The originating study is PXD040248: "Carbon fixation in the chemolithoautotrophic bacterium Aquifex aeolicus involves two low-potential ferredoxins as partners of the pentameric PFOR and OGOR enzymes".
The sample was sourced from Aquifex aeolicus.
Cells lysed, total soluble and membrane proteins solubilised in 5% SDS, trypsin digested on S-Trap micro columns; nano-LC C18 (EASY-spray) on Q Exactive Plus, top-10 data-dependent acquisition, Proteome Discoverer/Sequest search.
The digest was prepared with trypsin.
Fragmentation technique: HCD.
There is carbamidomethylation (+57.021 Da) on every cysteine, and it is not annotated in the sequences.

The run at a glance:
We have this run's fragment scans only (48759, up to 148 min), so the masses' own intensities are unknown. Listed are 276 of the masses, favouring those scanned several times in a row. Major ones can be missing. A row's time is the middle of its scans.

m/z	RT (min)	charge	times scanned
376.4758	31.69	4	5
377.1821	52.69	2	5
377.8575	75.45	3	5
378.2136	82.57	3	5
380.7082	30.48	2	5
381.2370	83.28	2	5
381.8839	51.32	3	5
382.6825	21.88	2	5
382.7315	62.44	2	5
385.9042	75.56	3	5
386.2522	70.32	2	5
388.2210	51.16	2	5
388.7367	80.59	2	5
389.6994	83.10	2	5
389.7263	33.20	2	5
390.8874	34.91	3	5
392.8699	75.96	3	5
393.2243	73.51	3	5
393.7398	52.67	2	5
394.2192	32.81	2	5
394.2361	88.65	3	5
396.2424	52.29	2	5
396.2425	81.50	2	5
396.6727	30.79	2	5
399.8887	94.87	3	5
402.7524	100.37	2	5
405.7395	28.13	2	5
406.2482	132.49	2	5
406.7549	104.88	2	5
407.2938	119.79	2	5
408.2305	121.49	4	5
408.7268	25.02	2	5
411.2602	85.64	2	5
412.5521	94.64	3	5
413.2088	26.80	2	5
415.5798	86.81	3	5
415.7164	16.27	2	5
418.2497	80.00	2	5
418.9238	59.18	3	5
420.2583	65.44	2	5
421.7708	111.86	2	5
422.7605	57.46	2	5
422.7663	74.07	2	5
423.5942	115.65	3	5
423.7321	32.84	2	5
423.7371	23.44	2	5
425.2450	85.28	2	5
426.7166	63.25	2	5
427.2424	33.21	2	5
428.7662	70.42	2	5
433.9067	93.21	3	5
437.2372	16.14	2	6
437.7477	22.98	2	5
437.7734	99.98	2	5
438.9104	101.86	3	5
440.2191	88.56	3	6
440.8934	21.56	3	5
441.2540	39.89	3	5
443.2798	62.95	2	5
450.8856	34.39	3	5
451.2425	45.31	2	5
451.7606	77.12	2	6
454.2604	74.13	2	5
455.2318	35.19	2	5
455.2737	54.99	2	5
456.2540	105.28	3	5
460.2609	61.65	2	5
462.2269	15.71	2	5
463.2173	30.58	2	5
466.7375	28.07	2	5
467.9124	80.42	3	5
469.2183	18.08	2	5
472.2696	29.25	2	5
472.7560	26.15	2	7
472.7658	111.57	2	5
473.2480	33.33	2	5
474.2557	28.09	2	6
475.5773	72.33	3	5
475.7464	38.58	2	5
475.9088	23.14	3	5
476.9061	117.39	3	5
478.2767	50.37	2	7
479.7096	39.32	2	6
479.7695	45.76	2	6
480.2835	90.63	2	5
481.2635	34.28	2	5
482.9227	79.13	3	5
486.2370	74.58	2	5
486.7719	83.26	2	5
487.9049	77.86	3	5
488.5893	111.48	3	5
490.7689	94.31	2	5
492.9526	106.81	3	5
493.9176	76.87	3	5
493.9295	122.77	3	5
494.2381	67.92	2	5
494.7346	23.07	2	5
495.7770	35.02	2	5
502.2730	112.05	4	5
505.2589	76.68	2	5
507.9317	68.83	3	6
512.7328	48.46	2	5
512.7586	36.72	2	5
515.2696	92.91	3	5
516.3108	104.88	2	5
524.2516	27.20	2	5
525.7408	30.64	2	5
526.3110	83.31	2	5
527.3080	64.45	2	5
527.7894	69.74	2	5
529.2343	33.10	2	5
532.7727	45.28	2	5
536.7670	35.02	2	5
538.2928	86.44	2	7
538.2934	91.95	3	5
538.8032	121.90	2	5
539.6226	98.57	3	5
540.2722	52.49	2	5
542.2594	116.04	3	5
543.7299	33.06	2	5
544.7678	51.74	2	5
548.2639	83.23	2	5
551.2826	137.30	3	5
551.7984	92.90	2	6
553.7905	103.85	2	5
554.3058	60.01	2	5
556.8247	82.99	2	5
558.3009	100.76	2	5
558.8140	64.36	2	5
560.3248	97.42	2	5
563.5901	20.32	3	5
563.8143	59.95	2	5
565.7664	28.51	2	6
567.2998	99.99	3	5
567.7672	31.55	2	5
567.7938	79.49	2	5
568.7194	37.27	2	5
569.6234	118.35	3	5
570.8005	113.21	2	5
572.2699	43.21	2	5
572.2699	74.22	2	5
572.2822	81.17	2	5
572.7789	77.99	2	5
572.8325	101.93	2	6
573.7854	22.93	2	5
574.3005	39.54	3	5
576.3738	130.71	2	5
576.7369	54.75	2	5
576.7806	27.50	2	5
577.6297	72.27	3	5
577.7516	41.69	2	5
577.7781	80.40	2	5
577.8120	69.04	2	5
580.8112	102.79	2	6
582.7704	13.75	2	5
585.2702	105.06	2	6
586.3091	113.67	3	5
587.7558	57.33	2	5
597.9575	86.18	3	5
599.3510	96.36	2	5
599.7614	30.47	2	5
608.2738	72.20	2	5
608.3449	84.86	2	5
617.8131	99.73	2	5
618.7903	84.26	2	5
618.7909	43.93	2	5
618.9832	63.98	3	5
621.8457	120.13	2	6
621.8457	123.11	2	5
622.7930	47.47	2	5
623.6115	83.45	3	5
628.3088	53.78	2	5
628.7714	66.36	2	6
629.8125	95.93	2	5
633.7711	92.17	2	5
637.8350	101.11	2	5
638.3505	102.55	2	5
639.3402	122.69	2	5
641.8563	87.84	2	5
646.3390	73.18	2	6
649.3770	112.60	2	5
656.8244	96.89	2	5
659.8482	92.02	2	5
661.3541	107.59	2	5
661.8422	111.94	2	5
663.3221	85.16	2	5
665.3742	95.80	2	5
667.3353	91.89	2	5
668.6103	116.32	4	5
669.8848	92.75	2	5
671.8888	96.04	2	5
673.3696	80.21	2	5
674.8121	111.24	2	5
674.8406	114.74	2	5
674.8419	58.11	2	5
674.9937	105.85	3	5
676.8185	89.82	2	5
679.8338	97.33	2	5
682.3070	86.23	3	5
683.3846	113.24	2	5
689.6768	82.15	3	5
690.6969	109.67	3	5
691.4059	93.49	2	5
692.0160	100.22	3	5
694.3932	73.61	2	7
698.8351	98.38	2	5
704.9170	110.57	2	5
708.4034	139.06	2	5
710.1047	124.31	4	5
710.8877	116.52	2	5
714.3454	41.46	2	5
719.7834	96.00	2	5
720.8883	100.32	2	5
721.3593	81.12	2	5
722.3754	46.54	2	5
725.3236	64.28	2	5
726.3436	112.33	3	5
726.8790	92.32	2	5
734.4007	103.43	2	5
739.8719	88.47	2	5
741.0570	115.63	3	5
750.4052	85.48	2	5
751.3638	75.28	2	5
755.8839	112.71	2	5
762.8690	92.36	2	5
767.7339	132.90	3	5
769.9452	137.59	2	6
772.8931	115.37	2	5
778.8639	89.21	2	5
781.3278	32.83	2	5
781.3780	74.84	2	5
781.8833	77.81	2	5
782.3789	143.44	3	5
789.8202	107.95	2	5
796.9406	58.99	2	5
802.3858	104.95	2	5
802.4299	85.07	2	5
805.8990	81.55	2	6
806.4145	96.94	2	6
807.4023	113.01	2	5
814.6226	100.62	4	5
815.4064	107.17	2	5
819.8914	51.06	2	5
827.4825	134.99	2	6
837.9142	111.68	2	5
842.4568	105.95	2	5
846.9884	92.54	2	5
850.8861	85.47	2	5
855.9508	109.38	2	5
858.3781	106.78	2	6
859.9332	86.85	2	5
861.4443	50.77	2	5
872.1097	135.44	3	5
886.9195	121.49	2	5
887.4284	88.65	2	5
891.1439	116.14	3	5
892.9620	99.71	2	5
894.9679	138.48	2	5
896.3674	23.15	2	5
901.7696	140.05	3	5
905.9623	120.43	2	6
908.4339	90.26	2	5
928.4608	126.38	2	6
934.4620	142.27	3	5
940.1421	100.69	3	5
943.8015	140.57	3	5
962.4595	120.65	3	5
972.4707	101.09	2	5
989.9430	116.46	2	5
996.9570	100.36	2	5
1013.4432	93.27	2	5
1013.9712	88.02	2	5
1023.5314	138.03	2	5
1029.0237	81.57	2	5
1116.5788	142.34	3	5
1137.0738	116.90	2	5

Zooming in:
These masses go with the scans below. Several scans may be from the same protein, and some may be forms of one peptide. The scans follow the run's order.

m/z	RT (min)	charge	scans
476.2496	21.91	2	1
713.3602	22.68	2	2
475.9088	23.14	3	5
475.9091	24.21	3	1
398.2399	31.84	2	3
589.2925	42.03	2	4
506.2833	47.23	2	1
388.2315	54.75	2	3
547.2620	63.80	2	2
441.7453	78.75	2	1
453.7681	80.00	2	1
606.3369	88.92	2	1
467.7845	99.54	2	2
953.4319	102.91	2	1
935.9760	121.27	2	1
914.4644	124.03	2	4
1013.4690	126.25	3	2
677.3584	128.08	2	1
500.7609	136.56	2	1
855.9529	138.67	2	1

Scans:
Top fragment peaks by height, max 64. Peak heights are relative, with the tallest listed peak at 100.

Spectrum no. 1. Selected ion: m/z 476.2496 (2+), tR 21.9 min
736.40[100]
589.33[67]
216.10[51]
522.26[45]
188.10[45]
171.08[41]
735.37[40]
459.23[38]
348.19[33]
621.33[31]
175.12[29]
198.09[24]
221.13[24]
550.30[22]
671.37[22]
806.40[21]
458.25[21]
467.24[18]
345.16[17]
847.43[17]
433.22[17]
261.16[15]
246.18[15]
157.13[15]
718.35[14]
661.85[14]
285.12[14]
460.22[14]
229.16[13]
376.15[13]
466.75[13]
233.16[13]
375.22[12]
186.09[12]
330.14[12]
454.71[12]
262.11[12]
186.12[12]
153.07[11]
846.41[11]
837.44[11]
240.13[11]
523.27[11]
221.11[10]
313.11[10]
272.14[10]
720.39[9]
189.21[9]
Suggested sequence: NTFIQSNK (99%)
Protein: Methylenetetrahydrofolate--tRNA-(uracil-5-)-methyltransferase TrmFO (trmFO, O66913)
Labelled peaks: 188.10 a2; 198.09 b2-H2O; 216.10 b2; 261.16 y2; 330.14 int QSN; 345.16 b3-H2O; 348.19 y3; 459.23 b4-NH3; 467.24 precursor-H2O²⁺; 589.33 y5; 736.40 y6

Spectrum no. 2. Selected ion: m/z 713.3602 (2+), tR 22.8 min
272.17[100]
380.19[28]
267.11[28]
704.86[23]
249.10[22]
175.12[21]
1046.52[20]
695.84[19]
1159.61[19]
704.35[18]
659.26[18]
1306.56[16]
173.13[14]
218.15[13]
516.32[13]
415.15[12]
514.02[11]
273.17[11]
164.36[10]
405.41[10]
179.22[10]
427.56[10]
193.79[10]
Suggested sequence: EHLAQHEVYTAK (90%)
Protein: Uncharacterized protein aq_1873 (aq_1873, O67720)
Labelled peaks: 218.15 y2; 249.10 b2-H2O; 267.11 b2; 380.19 b3; 704.35 precursor-H2O²⁺; 1046.52 y9; 1159.61 y10

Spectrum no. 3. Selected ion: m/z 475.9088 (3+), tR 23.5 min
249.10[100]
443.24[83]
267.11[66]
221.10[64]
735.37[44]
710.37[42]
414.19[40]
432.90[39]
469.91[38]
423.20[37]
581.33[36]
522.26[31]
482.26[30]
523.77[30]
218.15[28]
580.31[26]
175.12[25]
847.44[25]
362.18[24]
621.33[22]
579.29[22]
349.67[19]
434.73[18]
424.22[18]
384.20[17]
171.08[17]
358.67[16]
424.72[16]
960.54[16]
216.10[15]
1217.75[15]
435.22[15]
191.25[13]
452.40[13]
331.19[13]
Suggested sequence: EHLAQHEVYTAK (99%)
Protein: Uncharacterized protein aq_1873 (aq_1873, O67720)
Labelled peaks: 218.15 y2; 249.10 b2-H2O; 267.11 b2; 349.67 b6-H2O²⁺; 358.67 b6²⁺; 362.18 b3-H2O; 414.19 b7-H2O²⁺; 423.20 b7²⁺; 424.22 y7²⁺; 432.90 y11³⁺; 469.91 precursor-H2O³⁺; 482.26 y4; 523.77 y9²⁺; 579.29 b5; 580.31 y10²⁺; 581.33 y5; 710.37 y6; 847.44 y7

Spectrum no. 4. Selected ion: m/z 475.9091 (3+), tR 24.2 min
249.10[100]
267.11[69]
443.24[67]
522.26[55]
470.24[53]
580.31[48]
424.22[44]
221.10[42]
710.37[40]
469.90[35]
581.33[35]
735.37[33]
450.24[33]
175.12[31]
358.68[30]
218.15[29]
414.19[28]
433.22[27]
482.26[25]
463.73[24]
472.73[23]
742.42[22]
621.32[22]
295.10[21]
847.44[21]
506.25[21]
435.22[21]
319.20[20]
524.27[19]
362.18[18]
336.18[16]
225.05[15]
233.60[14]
The same precursor as scan 3. The peaks in common include that scan's b6²⁺, y2, y4, y5, y6, y7, y7²⁺ and y10²⁺.
Suggested sequence: EHLAQHEVYTAK (99%)
Protein: Uncharacterized protein aq_1873 (aq_1873, O67720)
Labelled peaks: 218.15 y2; 249.10 b2-H2O; 267.11 b2; 319.20 y3; 358.68 b6²⁺; 362.18 b3-H2O; 414.19 b7-H2O²⁺; 424.22 y7²⁺; 433.22 b4-H2O; 435.22 int VYTA; 450.24 int HLAQ; 463.73 b8-H2O²⁺; 469.90 precursor-H2O³⁺; 470.24 precursor-NH3³⁺; 472.73 b8²⁺; 482.26 y4; 580.31 y10²⁺; 581.33 y5; 710.37 y6; 847.44 y7

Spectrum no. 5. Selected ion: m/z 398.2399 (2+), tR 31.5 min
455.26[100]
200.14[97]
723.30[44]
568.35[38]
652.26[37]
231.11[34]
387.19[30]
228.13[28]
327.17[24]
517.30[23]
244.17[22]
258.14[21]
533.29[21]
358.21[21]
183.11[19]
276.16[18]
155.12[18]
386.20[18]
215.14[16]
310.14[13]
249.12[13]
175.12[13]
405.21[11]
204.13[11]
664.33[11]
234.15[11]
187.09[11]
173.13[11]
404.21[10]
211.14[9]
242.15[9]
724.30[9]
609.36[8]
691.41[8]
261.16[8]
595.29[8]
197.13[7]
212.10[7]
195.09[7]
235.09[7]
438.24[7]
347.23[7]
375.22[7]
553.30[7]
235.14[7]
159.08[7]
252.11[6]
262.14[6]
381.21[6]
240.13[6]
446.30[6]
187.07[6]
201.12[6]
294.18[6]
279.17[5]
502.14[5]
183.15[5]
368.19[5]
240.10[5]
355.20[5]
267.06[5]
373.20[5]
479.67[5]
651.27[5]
Suggested sequence: NILPPNK (98%)
Protein: Uncharacterized protein aq_1873 (aq_1873, O67720)
Labelled peaks: 200.14 a2; 228.13 b2; 261.16 y2; 358.21 y3; 438.24 y4-NH3; 455.26 y4; 568.35 y5

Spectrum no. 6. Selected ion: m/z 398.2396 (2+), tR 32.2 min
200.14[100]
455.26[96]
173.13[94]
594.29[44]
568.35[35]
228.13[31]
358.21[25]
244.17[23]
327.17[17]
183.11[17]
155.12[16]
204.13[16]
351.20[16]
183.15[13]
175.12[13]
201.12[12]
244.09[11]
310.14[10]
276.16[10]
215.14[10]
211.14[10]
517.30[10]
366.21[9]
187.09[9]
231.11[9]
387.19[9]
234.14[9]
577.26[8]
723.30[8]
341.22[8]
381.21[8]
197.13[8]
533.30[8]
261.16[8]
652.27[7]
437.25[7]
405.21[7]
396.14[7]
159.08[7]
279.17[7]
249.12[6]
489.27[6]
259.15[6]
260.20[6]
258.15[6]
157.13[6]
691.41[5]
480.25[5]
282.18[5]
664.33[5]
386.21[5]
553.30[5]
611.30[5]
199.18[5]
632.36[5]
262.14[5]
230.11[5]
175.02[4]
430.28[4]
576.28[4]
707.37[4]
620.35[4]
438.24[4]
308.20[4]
Same precursor as scan 5. The peaks in common include scan 5's b2, y2, y3, y4 and y5.
Suggested sequence: NILPPNK (98%)
Protein: Uncharacterized protein aq_1873 (aq_1873, O67720)
Labelled peaks: 200.14 a2; 228.13 b2; 261.16 y2; 341.22 b3; 358.21 y3; 437.25 y4-H2O; 438.24 y4-NH3; 455.26 y4; 568.35 y5

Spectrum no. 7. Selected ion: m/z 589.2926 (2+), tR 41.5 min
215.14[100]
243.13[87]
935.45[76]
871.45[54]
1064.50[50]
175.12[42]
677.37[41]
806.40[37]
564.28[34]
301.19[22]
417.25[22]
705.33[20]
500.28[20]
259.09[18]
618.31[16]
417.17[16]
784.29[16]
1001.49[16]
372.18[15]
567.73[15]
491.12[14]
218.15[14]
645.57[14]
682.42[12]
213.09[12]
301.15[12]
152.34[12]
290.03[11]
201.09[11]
Suggested sequence: unassigned

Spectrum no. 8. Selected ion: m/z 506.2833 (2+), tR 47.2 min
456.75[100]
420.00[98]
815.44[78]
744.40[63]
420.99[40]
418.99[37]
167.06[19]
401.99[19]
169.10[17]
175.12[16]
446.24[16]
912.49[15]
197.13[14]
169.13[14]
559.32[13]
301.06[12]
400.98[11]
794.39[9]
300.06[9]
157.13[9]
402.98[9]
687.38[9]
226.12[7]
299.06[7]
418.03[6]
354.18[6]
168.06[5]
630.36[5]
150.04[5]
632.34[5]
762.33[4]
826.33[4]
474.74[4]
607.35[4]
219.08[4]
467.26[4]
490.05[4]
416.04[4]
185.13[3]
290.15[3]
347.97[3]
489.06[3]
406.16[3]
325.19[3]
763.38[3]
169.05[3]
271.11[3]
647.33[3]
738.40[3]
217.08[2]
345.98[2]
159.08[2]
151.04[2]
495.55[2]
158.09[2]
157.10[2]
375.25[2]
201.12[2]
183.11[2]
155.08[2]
Suggested sequence: VPAGGALGVDR (99%)
Protein: Methylenetetrahydrofolate--tRNA-(uracil-5-)-methyltransferase TrmFO (trmFO, O66913)
Labelled peaks: 157.10 int GV; 157.13 int AL-CO; 158.09 y1-NH3; 169.10 int PA; 169.13 a2; 175.12 y1; 185.13 int AL; 197.13 b2; 226.12 int PAG; 290.15 y2; 354.18 int PAGGA; 446.24 y4; 456.75 y10²⁺; 467.26 int PAGGAL; 559.32 y5; 630.36 y6; 687.38 y7; 744.40 y8; 815.44 y9; 912.49 y10

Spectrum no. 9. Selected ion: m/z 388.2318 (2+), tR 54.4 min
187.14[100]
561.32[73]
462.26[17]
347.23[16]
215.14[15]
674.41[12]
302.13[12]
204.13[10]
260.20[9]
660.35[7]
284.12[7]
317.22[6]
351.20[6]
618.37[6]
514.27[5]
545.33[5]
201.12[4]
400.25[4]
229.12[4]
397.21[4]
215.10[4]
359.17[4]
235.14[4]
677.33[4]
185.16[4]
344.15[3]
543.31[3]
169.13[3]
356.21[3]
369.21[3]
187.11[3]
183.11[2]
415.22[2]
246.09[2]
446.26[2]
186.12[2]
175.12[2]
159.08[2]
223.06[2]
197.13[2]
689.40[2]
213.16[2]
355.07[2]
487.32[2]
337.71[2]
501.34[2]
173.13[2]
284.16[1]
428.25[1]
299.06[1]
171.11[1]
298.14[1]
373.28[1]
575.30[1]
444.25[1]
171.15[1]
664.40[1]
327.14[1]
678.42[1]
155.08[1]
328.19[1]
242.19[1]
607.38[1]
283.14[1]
Suggested sequence: TLVDSLK (99%)
Protein: Uncharacterized protein aq_1873 (aq_1873, O67720)
Labelled peaks: 173.13 int SL-CO; 183.11 int SL-H2O; 185.16 int LV-CO; 187.14 a2; 197.13 b2-H2O; 201.12 int SL; 213.16 int LV; 215.10 int VD; 215.14 b2; 242.19 y2-H2O; 260.20 y2; 284.12 int VDS-H2O; 302.13 int VDS; 337.71 y6²⁺; 347.23 y3; 415.22 int LVDS; 444.25 y4-H2O; 462.26 y4; 543.31 y5-H2O; 561.32 y5; 674.41 y6
Looks chimeric with: LDVELGK (2+, m/z 387.22): 204.13 y2; 229.12 b2; 317.22 y3; 328.19 b3; 446.26 y4; 545.33 y5; 660.35 y6

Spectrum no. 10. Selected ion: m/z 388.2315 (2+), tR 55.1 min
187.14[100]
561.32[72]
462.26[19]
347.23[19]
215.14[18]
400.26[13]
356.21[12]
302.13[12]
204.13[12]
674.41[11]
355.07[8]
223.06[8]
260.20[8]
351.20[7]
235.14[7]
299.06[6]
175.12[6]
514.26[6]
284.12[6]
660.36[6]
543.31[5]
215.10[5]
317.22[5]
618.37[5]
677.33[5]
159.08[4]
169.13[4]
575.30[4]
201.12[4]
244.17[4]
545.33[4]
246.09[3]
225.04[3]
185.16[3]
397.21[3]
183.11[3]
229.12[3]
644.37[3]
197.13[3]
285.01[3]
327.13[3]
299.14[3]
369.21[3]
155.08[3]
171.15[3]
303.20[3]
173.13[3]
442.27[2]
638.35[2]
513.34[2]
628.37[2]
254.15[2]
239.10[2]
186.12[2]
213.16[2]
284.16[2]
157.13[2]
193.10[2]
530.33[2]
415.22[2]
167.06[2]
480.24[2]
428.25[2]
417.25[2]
The same precursor as scan 9. Shared peaks include scan 9's b2, y2, y3, y4, y5 and y6.
Suggested sequence: TLVDSLK (99%)
Protein: Uncharacterized protein aq_1873 (aq_1873, O67720)
Labelled peaks: 173.13 int SL-CO; 183.11 int SL-H2O; 185.16 int LV-CO; 187.14 a2; 197.13 b2-H2O; 201.12 int SL; 213.16 int LV; 215.10 int VD; 215.14 b2; 260.20 y2; 284.12 int VDS-H2O; 302.13 int VDS; 347.23 y3; 415.22 int LVDS; 462.26 y4; 543.31 y5-H2O; 561.32 y5; 674.41 y6

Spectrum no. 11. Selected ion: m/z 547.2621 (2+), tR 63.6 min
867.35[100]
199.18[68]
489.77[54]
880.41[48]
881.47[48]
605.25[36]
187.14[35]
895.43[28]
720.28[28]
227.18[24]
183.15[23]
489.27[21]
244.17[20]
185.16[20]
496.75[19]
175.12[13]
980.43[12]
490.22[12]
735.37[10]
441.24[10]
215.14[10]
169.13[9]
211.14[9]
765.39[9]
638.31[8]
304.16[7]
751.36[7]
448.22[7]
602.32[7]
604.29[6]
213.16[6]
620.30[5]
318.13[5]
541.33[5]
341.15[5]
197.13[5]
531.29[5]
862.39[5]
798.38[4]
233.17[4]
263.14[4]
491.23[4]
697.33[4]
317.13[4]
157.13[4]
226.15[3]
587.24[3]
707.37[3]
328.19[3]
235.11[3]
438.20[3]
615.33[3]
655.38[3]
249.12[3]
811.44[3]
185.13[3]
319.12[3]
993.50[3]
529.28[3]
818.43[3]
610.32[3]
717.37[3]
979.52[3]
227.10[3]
Suggested sequence: unidentified

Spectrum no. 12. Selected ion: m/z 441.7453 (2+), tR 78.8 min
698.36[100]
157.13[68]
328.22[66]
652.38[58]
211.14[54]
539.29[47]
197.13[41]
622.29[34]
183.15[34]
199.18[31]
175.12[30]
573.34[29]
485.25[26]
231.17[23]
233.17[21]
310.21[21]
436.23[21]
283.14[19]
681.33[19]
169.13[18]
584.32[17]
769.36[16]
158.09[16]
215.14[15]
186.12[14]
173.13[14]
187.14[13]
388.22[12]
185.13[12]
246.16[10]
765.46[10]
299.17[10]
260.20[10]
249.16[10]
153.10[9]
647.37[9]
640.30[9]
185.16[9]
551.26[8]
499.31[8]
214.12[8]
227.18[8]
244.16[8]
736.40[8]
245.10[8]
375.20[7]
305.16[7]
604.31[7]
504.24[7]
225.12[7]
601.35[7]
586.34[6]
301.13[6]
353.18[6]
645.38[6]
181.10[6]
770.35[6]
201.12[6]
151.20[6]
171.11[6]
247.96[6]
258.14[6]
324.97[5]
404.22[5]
Suggested sequence: ALNVYFR (98%)
Protein: Activator of (R)-2-hydroxyglutaryl-CoA dehydratase (aq_276, O66632)
Labelled peaks: 157.13 a2; 158.09 y1-NH3; 175.12 y1; 185.13 b2; 299.17 b3; 305.16 y2-NH3; 485.25 y3; 584.32 y4; 681.33 y5-NH3; 698.36 y5

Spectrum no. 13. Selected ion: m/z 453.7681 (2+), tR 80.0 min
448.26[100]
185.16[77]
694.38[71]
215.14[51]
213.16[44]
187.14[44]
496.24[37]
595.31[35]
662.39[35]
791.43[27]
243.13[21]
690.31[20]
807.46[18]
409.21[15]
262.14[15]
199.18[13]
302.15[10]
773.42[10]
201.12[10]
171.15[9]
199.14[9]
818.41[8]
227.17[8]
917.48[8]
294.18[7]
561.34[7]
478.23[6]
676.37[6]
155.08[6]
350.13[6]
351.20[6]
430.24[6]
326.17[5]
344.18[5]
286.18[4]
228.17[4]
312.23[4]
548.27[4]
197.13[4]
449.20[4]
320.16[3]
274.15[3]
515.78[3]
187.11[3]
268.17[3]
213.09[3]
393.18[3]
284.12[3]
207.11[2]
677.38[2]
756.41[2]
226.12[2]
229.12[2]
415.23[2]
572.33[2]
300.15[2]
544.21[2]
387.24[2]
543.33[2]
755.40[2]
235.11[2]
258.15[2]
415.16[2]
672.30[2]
Suggested sequence: VLVVSFDK (99%)
Protein: Uncharacterized protein aq_1873 (aq_1873, O67720)
Labelled peaks: 185.16 a2; 213.16 b2; 262.14 y2; 268.17 int VVS-H2O; 286.18 int VVS; 312.23 b3; 350.13 int SFD; 409.21 y3; 449.20 int VSFD; 478.23 y4-H2O; 496.24 y4; 595.31 y5; 676.37 y6-H2O; 694.38 y6; 807.46 y7
Looks chimeric with: IETLPGFK (2+, m/z 452.76): 243.13 b2; 294.18 y2; 344.18 b3; 351.20 y3; 448.26 y4; 561.34 y5; 662.39 y6; 791.43 y7

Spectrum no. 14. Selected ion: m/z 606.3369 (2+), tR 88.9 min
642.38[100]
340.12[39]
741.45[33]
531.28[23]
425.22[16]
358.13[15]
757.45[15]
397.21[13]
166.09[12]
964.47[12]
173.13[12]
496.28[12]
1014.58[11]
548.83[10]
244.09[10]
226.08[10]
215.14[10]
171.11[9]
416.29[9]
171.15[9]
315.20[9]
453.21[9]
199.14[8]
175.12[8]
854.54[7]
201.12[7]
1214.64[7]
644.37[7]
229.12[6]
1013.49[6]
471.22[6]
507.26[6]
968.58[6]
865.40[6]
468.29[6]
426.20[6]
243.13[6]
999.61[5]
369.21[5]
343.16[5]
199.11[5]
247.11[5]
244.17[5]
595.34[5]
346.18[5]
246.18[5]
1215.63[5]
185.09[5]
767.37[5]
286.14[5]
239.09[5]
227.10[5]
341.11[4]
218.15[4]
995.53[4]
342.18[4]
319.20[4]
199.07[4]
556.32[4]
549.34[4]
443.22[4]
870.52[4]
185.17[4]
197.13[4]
Suggested sequence: ENNLVPEGLVK (99%)
Protein: Methylenetetrahydrofolate--tRNA-(uracil-5-)-methyltransferase TrmFO (trmFO, O66913)
Labelled peaks: 171.11 int GL; 197.13 int VP; 226.08 b2-H2O; 227.10 int PE; 244.09 b2; 246.18 y2; 340.12 b3-H2O; 341.11 b3-NH3; 342.18 int NNL; 358.13 b3; 397.21 int PEGL; 416.29 y4; 443.22 a4; 453.21 b4-H2O; 471.22 b4; 496.28 int PEGLV; 642.38 y6; 741.45 y7; 854.54 y8; 968.58 y9
Looks chimeric with: TPSGIIIPDTAK (2+, m/z 606.84): 199.11 b2; 218.15 y2; 286.14 b3; 319.20 y3; 343.16 b4; 531.28 y5; 757.45 y7; 995.53 b10; 1014.58 y10

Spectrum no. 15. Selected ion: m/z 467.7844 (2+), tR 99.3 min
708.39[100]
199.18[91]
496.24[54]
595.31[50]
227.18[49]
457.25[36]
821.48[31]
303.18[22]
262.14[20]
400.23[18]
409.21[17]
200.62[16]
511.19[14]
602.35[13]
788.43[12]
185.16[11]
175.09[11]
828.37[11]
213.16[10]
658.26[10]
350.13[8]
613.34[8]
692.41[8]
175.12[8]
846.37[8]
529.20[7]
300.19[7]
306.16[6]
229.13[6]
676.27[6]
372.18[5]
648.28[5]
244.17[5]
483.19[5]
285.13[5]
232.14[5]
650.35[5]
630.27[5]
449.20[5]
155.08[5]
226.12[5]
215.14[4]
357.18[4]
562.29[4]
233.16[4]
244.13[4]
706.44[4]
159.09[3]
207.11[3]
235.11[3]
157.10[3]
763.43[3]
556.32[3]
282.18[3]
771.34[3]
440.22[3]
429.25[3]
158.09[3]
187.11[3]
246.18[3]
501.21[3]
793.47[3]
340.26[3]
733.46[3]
Suggested sequence: ILIVSFDK (99%)
Protein: Uncharacterized protein aq_1873 (aq_1873, O67720)
Labelled peaks: 185.16 int IV-CO; 187.11 int VS; 199.18 a2; 207.11 int SF-CO; 213.16 int IV; 227.18 b2; 235.11 int SF; 244.13 y2-H2O; 262.14 y2; 282.18 int IVS-H2O; 300.19 int IVS; 340.26 b3; 350.13 int SFD; 409.21 y3; 449.20 int VSFD; 496.24 y4; 595.31 y5; 708.39 y6; 821.48 y7
Looks chimeric with: EDFHFIGVGPAGR (3+, m/z 467.90): 175.12 y1; 232.14 y2; 303.18 y3; 400.23 y4; 457.25 y5; 529.20 b4; 556.32 y6; 613.34 y7; 676.27 b5

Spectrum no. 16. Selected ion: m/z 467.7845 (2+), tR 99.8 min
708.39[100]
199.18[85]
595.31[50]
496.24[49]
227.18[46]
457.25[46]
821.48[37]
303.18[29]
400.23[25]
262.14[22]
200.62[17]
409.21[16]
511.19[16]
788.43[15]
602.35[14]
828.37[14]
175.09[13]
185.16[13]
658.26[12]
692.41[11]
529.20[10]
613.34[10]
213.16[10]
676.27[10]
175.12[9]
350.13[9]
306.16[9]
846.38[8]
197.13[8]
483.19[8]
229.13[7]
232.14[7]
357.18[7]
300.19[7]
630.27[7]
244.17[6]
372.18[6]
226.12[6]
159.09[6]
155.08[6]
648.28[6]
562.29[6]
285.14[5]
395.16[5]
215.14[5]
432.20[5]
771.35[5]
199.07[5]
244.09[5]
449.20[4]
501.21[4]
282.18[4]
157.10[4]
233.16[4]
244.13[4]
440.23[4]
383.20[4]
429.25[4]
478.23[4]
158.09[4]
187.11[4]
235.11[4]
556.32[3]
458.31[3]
Same precursor as scan 15 and at about the same time. Recurring here: that scan's b2, y2, y3, y4, y5, y6 and y7.
Suggested sequence: ILIVSFDK (99%)
Protein: Uncharacterized protein aq_1873 (aq_1873, O67720)
Labelled peaks: 185.16 int IV-CO; 187.11 int VS; 199.18 a2; 213.16 int IV; 227.18 b2; 235.11 int SF; 244.13 y2-H2O; 262.14 y2; 282.18 int IVS-H2O; 300.19 int IVS; 350.13 int SFD; 409.21 y3; 449.20 int VSFD; 478.23 y4-H2O; 496.24 y4; 595.31 y5; 708.39 y6; 821.48 y7
Looks chimeric with: EDFHFIGVGPAGR (3+, m/z 467.90): 175.12 y1; 232.14 y2; 303.18 y3; 400.23 y4; 457.25 y5; 529.20 b4; 556.32 y6; 613.34 y7; 676.27 b5; 846.38 b7

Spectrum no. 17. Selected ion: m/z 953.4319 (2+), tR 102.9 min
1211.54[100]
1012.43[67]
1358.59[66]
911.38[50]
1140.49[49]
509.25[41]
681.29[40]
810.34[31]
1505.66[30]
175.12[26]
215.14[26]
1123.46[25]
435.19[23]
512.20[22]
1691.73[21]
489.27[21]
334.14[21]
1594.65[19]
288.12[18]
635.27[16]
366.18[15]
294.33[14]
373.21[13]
Suggested sequence: ITGEFFAQTTEGDGNYR (99%)
Protein: Activator of (R)-2-hydroxyglutaryl-CoA dehydratase (aq_276, O66632)
Labelled peaks: 175.12 y1; 215.14 b2; 288.12 int TGE; 334.14 int GEF; 366.18 int FFA; 435.19 int TGEF; 509.25 y4; 681.29 y6; 810.34 y7; 911.38 y8; 1012.43 y9; 1123.46 y10-NH3; 1140.49 y10; 1211.54 y11; 1358.59 y12; 1505.66 y13; 1691.73 y15

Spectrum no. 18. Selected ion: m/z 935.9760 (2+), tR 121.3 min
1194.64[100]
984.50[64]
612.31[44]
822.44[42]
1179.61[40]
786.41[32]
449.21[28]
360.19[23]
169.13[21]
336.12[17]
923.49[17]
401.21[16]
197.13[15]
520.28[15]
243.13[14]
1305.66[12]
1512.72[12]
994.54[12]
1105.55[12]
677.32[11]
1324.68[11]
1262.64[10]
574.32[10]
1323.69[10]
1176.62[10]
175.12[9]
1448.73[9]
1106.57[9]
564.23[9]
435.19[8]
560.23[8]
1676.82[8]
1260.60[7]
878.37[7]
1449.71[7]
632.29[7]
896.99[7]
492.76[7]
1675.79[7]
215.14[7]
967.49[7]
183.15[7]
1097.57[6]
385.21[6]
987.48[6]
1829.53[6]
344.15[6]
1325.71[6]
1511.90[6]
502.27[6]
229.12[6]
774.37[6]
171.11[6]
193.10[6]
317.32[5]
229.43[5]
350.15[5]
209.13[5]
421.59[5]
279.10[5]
Suggested sequence: LGYDVEPLPTPDNEALK (99%)
Protein: Activator of (R)-2-hydroxyglutaryl-CoA dehydratase (aq_276, O66632)
Labelled peaks: 171.11 b2; 336.12 int GYD; 344.15 int DVE; 435.19 int GYDV; 449.21 b4; 492.76 y9²⁺; 574.32 y5; 677.32 b6; 774.37 b7; 786.41 y7; 967.49 y9-NH3; 984.50 b9; 1176.62 y11-H2O; 1194.64 y11; 1323.69 y12; 1324.68 y12 M+1

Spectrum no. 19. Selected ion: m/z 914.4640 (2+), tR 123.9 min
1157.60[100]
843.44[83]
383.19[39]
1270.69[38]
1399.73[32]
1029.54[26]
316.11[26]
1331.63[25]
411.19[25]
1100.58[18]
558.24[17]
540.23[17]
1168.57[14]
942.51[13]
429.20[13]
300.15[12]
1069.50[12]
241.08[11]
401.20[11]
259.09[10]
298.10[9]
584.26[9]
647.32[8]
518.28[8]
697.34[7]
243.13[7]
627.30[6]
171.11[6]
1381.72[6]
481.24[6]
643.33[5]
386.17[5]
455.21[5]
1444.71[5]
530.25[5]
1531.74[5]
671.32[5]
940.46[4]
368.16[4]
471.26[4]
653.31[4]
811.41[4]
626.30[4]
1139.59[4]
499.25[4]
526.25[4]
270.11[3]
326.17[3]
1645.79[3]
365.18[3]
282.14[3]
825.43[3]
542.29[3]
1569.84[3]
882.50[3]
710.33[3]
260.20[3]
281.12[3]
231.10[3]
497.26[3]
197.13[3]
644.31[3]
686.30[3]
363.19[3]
Suggested sequence: EEGIEIGASVPVEEELK (99%)
Protein: Uncharacterized protein aq_1873 (aq_1873, O67720)
Labelled peaks: 171.11 int GI; 197.13 int VP; 231.10 a2; 241.08 b2-H2O; 243.13 int IE; 259.09 b2; 260.20 y2; 282.14 int EGI-H2O; 298.10 b3-H2O; 300.15 int EGI; 316.11 b3; 326.17 int PVE; 401.20 a4; 411.19 b4-H2O; 429.20 b4; 455.21 int PVEE; 518.28 y4; 530.25 a5; 540.23 b5-H2O; 558.24 b5; 584.26 int PVEEE; 643.33 a6; 647.32 y5; 653.31 b6-H2O; 671.32 b6; 697.34 int PVEEEL; 710.33 b7-H2O; 825.43 y7-H2O; 843.44 y7; 942.51 y8; 1029.54 y9; 1100.58 y10; 1139.59 y11-H2O; 1157.60 y11; 1270.69 y12; 1381.72 y13-H2O; 1399.73 y13; 1569.84 y15

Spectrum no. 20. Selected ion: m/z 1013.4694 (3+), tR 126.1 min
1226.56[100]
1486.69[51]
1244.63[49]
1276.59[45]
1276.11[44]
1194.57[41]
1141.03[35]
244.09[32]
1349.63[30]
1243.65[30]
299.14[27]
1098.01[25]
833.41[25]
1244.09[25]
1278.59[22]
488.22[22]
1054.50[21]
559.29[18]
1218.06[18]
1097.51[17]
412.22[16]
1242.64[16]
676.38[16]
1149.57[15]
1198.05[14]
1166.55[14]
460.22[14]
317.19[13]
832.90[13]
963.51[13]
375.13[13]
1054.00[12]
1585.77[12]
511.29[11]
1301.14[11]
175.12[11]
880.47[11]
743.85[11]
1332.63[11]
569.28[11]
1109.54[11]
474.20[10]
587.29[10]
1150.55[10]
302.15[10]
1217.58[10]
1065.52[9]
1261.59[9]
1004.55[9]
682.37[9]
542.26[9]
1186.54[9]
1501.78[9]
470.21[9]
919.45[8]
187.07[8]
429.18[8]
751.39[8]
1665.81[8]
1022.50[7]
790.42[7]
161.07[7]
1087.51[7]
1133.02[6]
Suggested sequence: none found

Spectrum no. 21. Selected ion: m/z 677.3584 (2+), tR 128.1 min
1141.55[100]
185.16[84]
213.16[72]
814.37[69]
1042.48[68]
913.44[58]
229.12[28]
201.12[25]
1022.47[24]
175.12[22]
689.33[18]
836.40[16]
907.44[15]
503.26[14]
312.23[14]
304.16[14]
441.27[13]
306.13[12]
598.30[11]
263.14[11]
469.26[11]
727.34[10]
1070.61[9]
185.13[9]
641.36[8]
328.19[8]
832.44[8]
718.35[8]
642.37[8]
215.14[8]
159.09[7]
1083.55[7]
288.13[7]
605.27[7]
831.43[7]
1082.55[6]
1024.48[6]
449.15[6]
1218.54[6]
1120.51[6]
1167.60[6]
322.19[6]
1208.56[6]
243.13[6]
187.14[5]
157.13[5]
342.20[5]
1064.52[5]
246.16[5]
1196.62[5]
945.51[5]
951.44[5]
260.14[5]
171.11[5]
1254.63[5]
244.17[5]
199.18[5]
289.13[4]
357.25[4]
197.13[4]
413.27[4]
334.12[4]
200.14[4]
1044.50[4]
Suggested sequence: none found
Part of the spectrum fits: M(ox)WDAFWGAEAR (2+, m/z 678.30): 175.12 y1; 246.16 y2; 334.12 b2; 449.15 b3; 503.26 y5; 689.33 y6; 907.44 y8; 1022.47 y9

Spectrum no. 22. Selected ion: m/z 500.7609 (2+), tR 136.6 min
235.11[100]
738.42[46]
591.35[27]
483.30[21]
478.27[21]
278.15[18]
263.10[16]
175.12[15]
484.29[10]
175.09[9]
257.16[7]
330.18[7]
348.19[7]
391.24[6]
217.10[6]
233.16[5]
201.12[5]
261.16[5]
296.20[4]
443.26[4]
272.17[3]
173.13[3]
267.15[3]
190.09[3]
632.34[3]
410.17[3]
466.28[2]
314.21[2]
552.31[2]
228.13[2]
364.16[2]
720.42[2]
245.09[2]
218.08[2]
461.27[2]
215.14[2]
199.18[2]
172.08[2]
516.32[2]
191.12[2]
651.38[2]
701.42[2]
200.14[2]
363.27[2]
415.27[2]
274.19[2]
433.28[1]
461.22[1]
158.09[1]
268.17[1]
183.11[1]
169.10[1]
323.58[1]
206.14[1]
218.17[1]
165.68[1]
Suggested sequence: DFFLSLMK (99%)
Protein: Activator of (R)-2-hydroxyglutaryl-CoA dehydratase (aq_276, O66632)
Labelled peaks: 173.13 int LS-CO; 183.11 int LS-H2O; 201.12 int LS; 233.16 int FL-CO; 235.11 a2; 245.09 b2-H2O; 261.16 int FL; 263.10 b2; 278.15 y2; 296.20 int LSL-H2O; 314.21 int LSL; 330.18 int FLS-H2O; 348.19 int FLS; 391.24 y3; 410.17 b3; 461.27 int FLSL; 478.27 y4; 591.35 y5; 738.42 y6

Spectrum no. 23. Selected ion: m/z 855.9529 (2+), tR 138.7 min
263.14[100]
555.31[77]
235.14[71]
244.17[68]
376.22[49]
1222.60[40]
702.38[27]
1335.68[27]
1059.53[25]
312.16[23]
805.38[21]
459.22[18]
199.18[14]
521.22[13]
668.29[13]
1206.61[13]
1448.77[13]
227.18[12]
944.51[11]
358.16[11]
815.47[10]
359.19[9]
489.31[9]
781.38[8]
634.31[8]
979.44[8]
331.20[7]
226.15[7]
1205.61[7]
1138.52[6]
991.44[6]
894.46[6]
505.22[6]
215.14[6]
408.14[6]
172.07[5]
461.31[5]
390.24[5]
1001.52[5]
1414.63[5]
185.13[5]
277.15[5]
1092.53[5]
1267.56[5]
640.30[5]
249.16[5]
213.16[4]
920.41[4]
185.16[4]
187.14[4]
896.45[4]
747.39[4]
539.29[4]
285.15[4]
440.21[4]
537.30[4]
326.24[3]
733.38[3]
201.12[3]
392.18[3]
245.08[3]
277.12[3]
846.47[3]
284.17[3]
Suggested sequence: YVILYDELFPVDPK (99%)
Protein: Uncharacterized protein aq_1873 (aq_1873, O67720)
Labelled peaks: 185.16 int VI-CO; 199.18 int IL-CO; 213.16 int VI; 226.15 y2-H2O; 227.18 int IL; 235.14 a2; 244.17 y2; 245.08 int DE; 249.16 int LY-CO; 263.14 b2; 277.15 int LY; 312.16 int PVD; 326.24 int VIL; 358.16 int DEL; 359.19 y3; 376.22 b3; 392.18 int LYD; 408.14 int YDE; 459.22 int FPVD; 461.31 a4; 489.31 b4; 521.22 int LYDE; 537.30 y5-H2O; 555.31 y5; 702.38 y6; 815.47 y7; 896.45 b7; 944.51 y8; 1059.53 y9; 1222.60 y10; 1335.68 y11; 1448.77 y12

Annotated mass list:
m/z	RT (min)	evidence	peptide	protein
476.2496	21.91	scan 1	NTFIQSNK	trmFO
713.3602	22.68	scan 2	EHLAQHEVYTAK	aq_1873
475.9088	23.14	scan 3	EHLAQHEVYTAK	aq_1873
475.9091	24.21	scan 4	EHLAQHEVYTAK	aq_1873
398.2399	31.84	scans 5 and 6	NILPPNK	aq_1873
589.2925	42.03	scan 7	unassigned	-
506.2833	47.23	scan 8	VPAGGALGVDR	trmFO
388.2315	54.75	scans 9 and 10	TLVDSLK	aq_1873
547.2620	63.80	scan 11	unassigned	-
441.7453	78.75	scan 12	ALNVYFR	Activator of (R)-2-hydroxyglutaryl-CoA dehydratase (O66632)
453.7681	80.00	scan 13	VLVVSFDK	aq_1873
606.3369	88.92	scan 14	ENNLVPEGLVK	trmFO
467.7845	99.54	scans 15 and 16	ILIVSFDK	aq_1873
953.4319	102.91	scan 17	ITGEFFAQTTEGDGNYR	Activator of (R)-2-hydroxyglutaryl-CoA dehydratase (O66632)
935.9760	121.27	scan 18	LGYDVEPLPTPDNEALK	Activator of (R)-2-hydroxyglutaryl-CoA dehydratase (O66632)
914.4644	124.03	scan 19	EEGIEIGASVPVEEELK	aq_1873
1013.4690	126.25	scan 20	unassigned	-
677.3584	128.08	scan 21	unassigned	-
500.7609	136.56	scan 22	DFFLSLMK	Activator of (R)-2-hydroxyglutaryl-CoA dehydratase (O66632)
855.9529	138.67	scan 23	YVILYDELFPVDPK	aq_1873

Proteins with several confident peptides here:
- Scans 1, 8 and 14: 3 peptides of Methylenetetrahydrofolate--tRNA-(uracil-5-)-methyltransferase TrmFO (trmFO, O66913). These scans cover residues 88-98, 313-320 and 433-443 of its 445 residues.
- Scans 2, 3, 4, 5, 6, 9, 10, 13, 15, 16, 19 and 23: 7 peptides of Uncharacterized protein aq_1873 (aq_1873, O67720). These scans cover residues 3-29, 72-92, 118-134 and 152-159 of its 407 residues.
- Scans 12, 17, 18 and 22: 4 peptides of Activator of (R)-2-hydroxyglutaryl-CoA dehydratase (aq_276, O66632). These scans cover residues 23-39, 136-143, 216-232 and 284-290 of its 458 residues.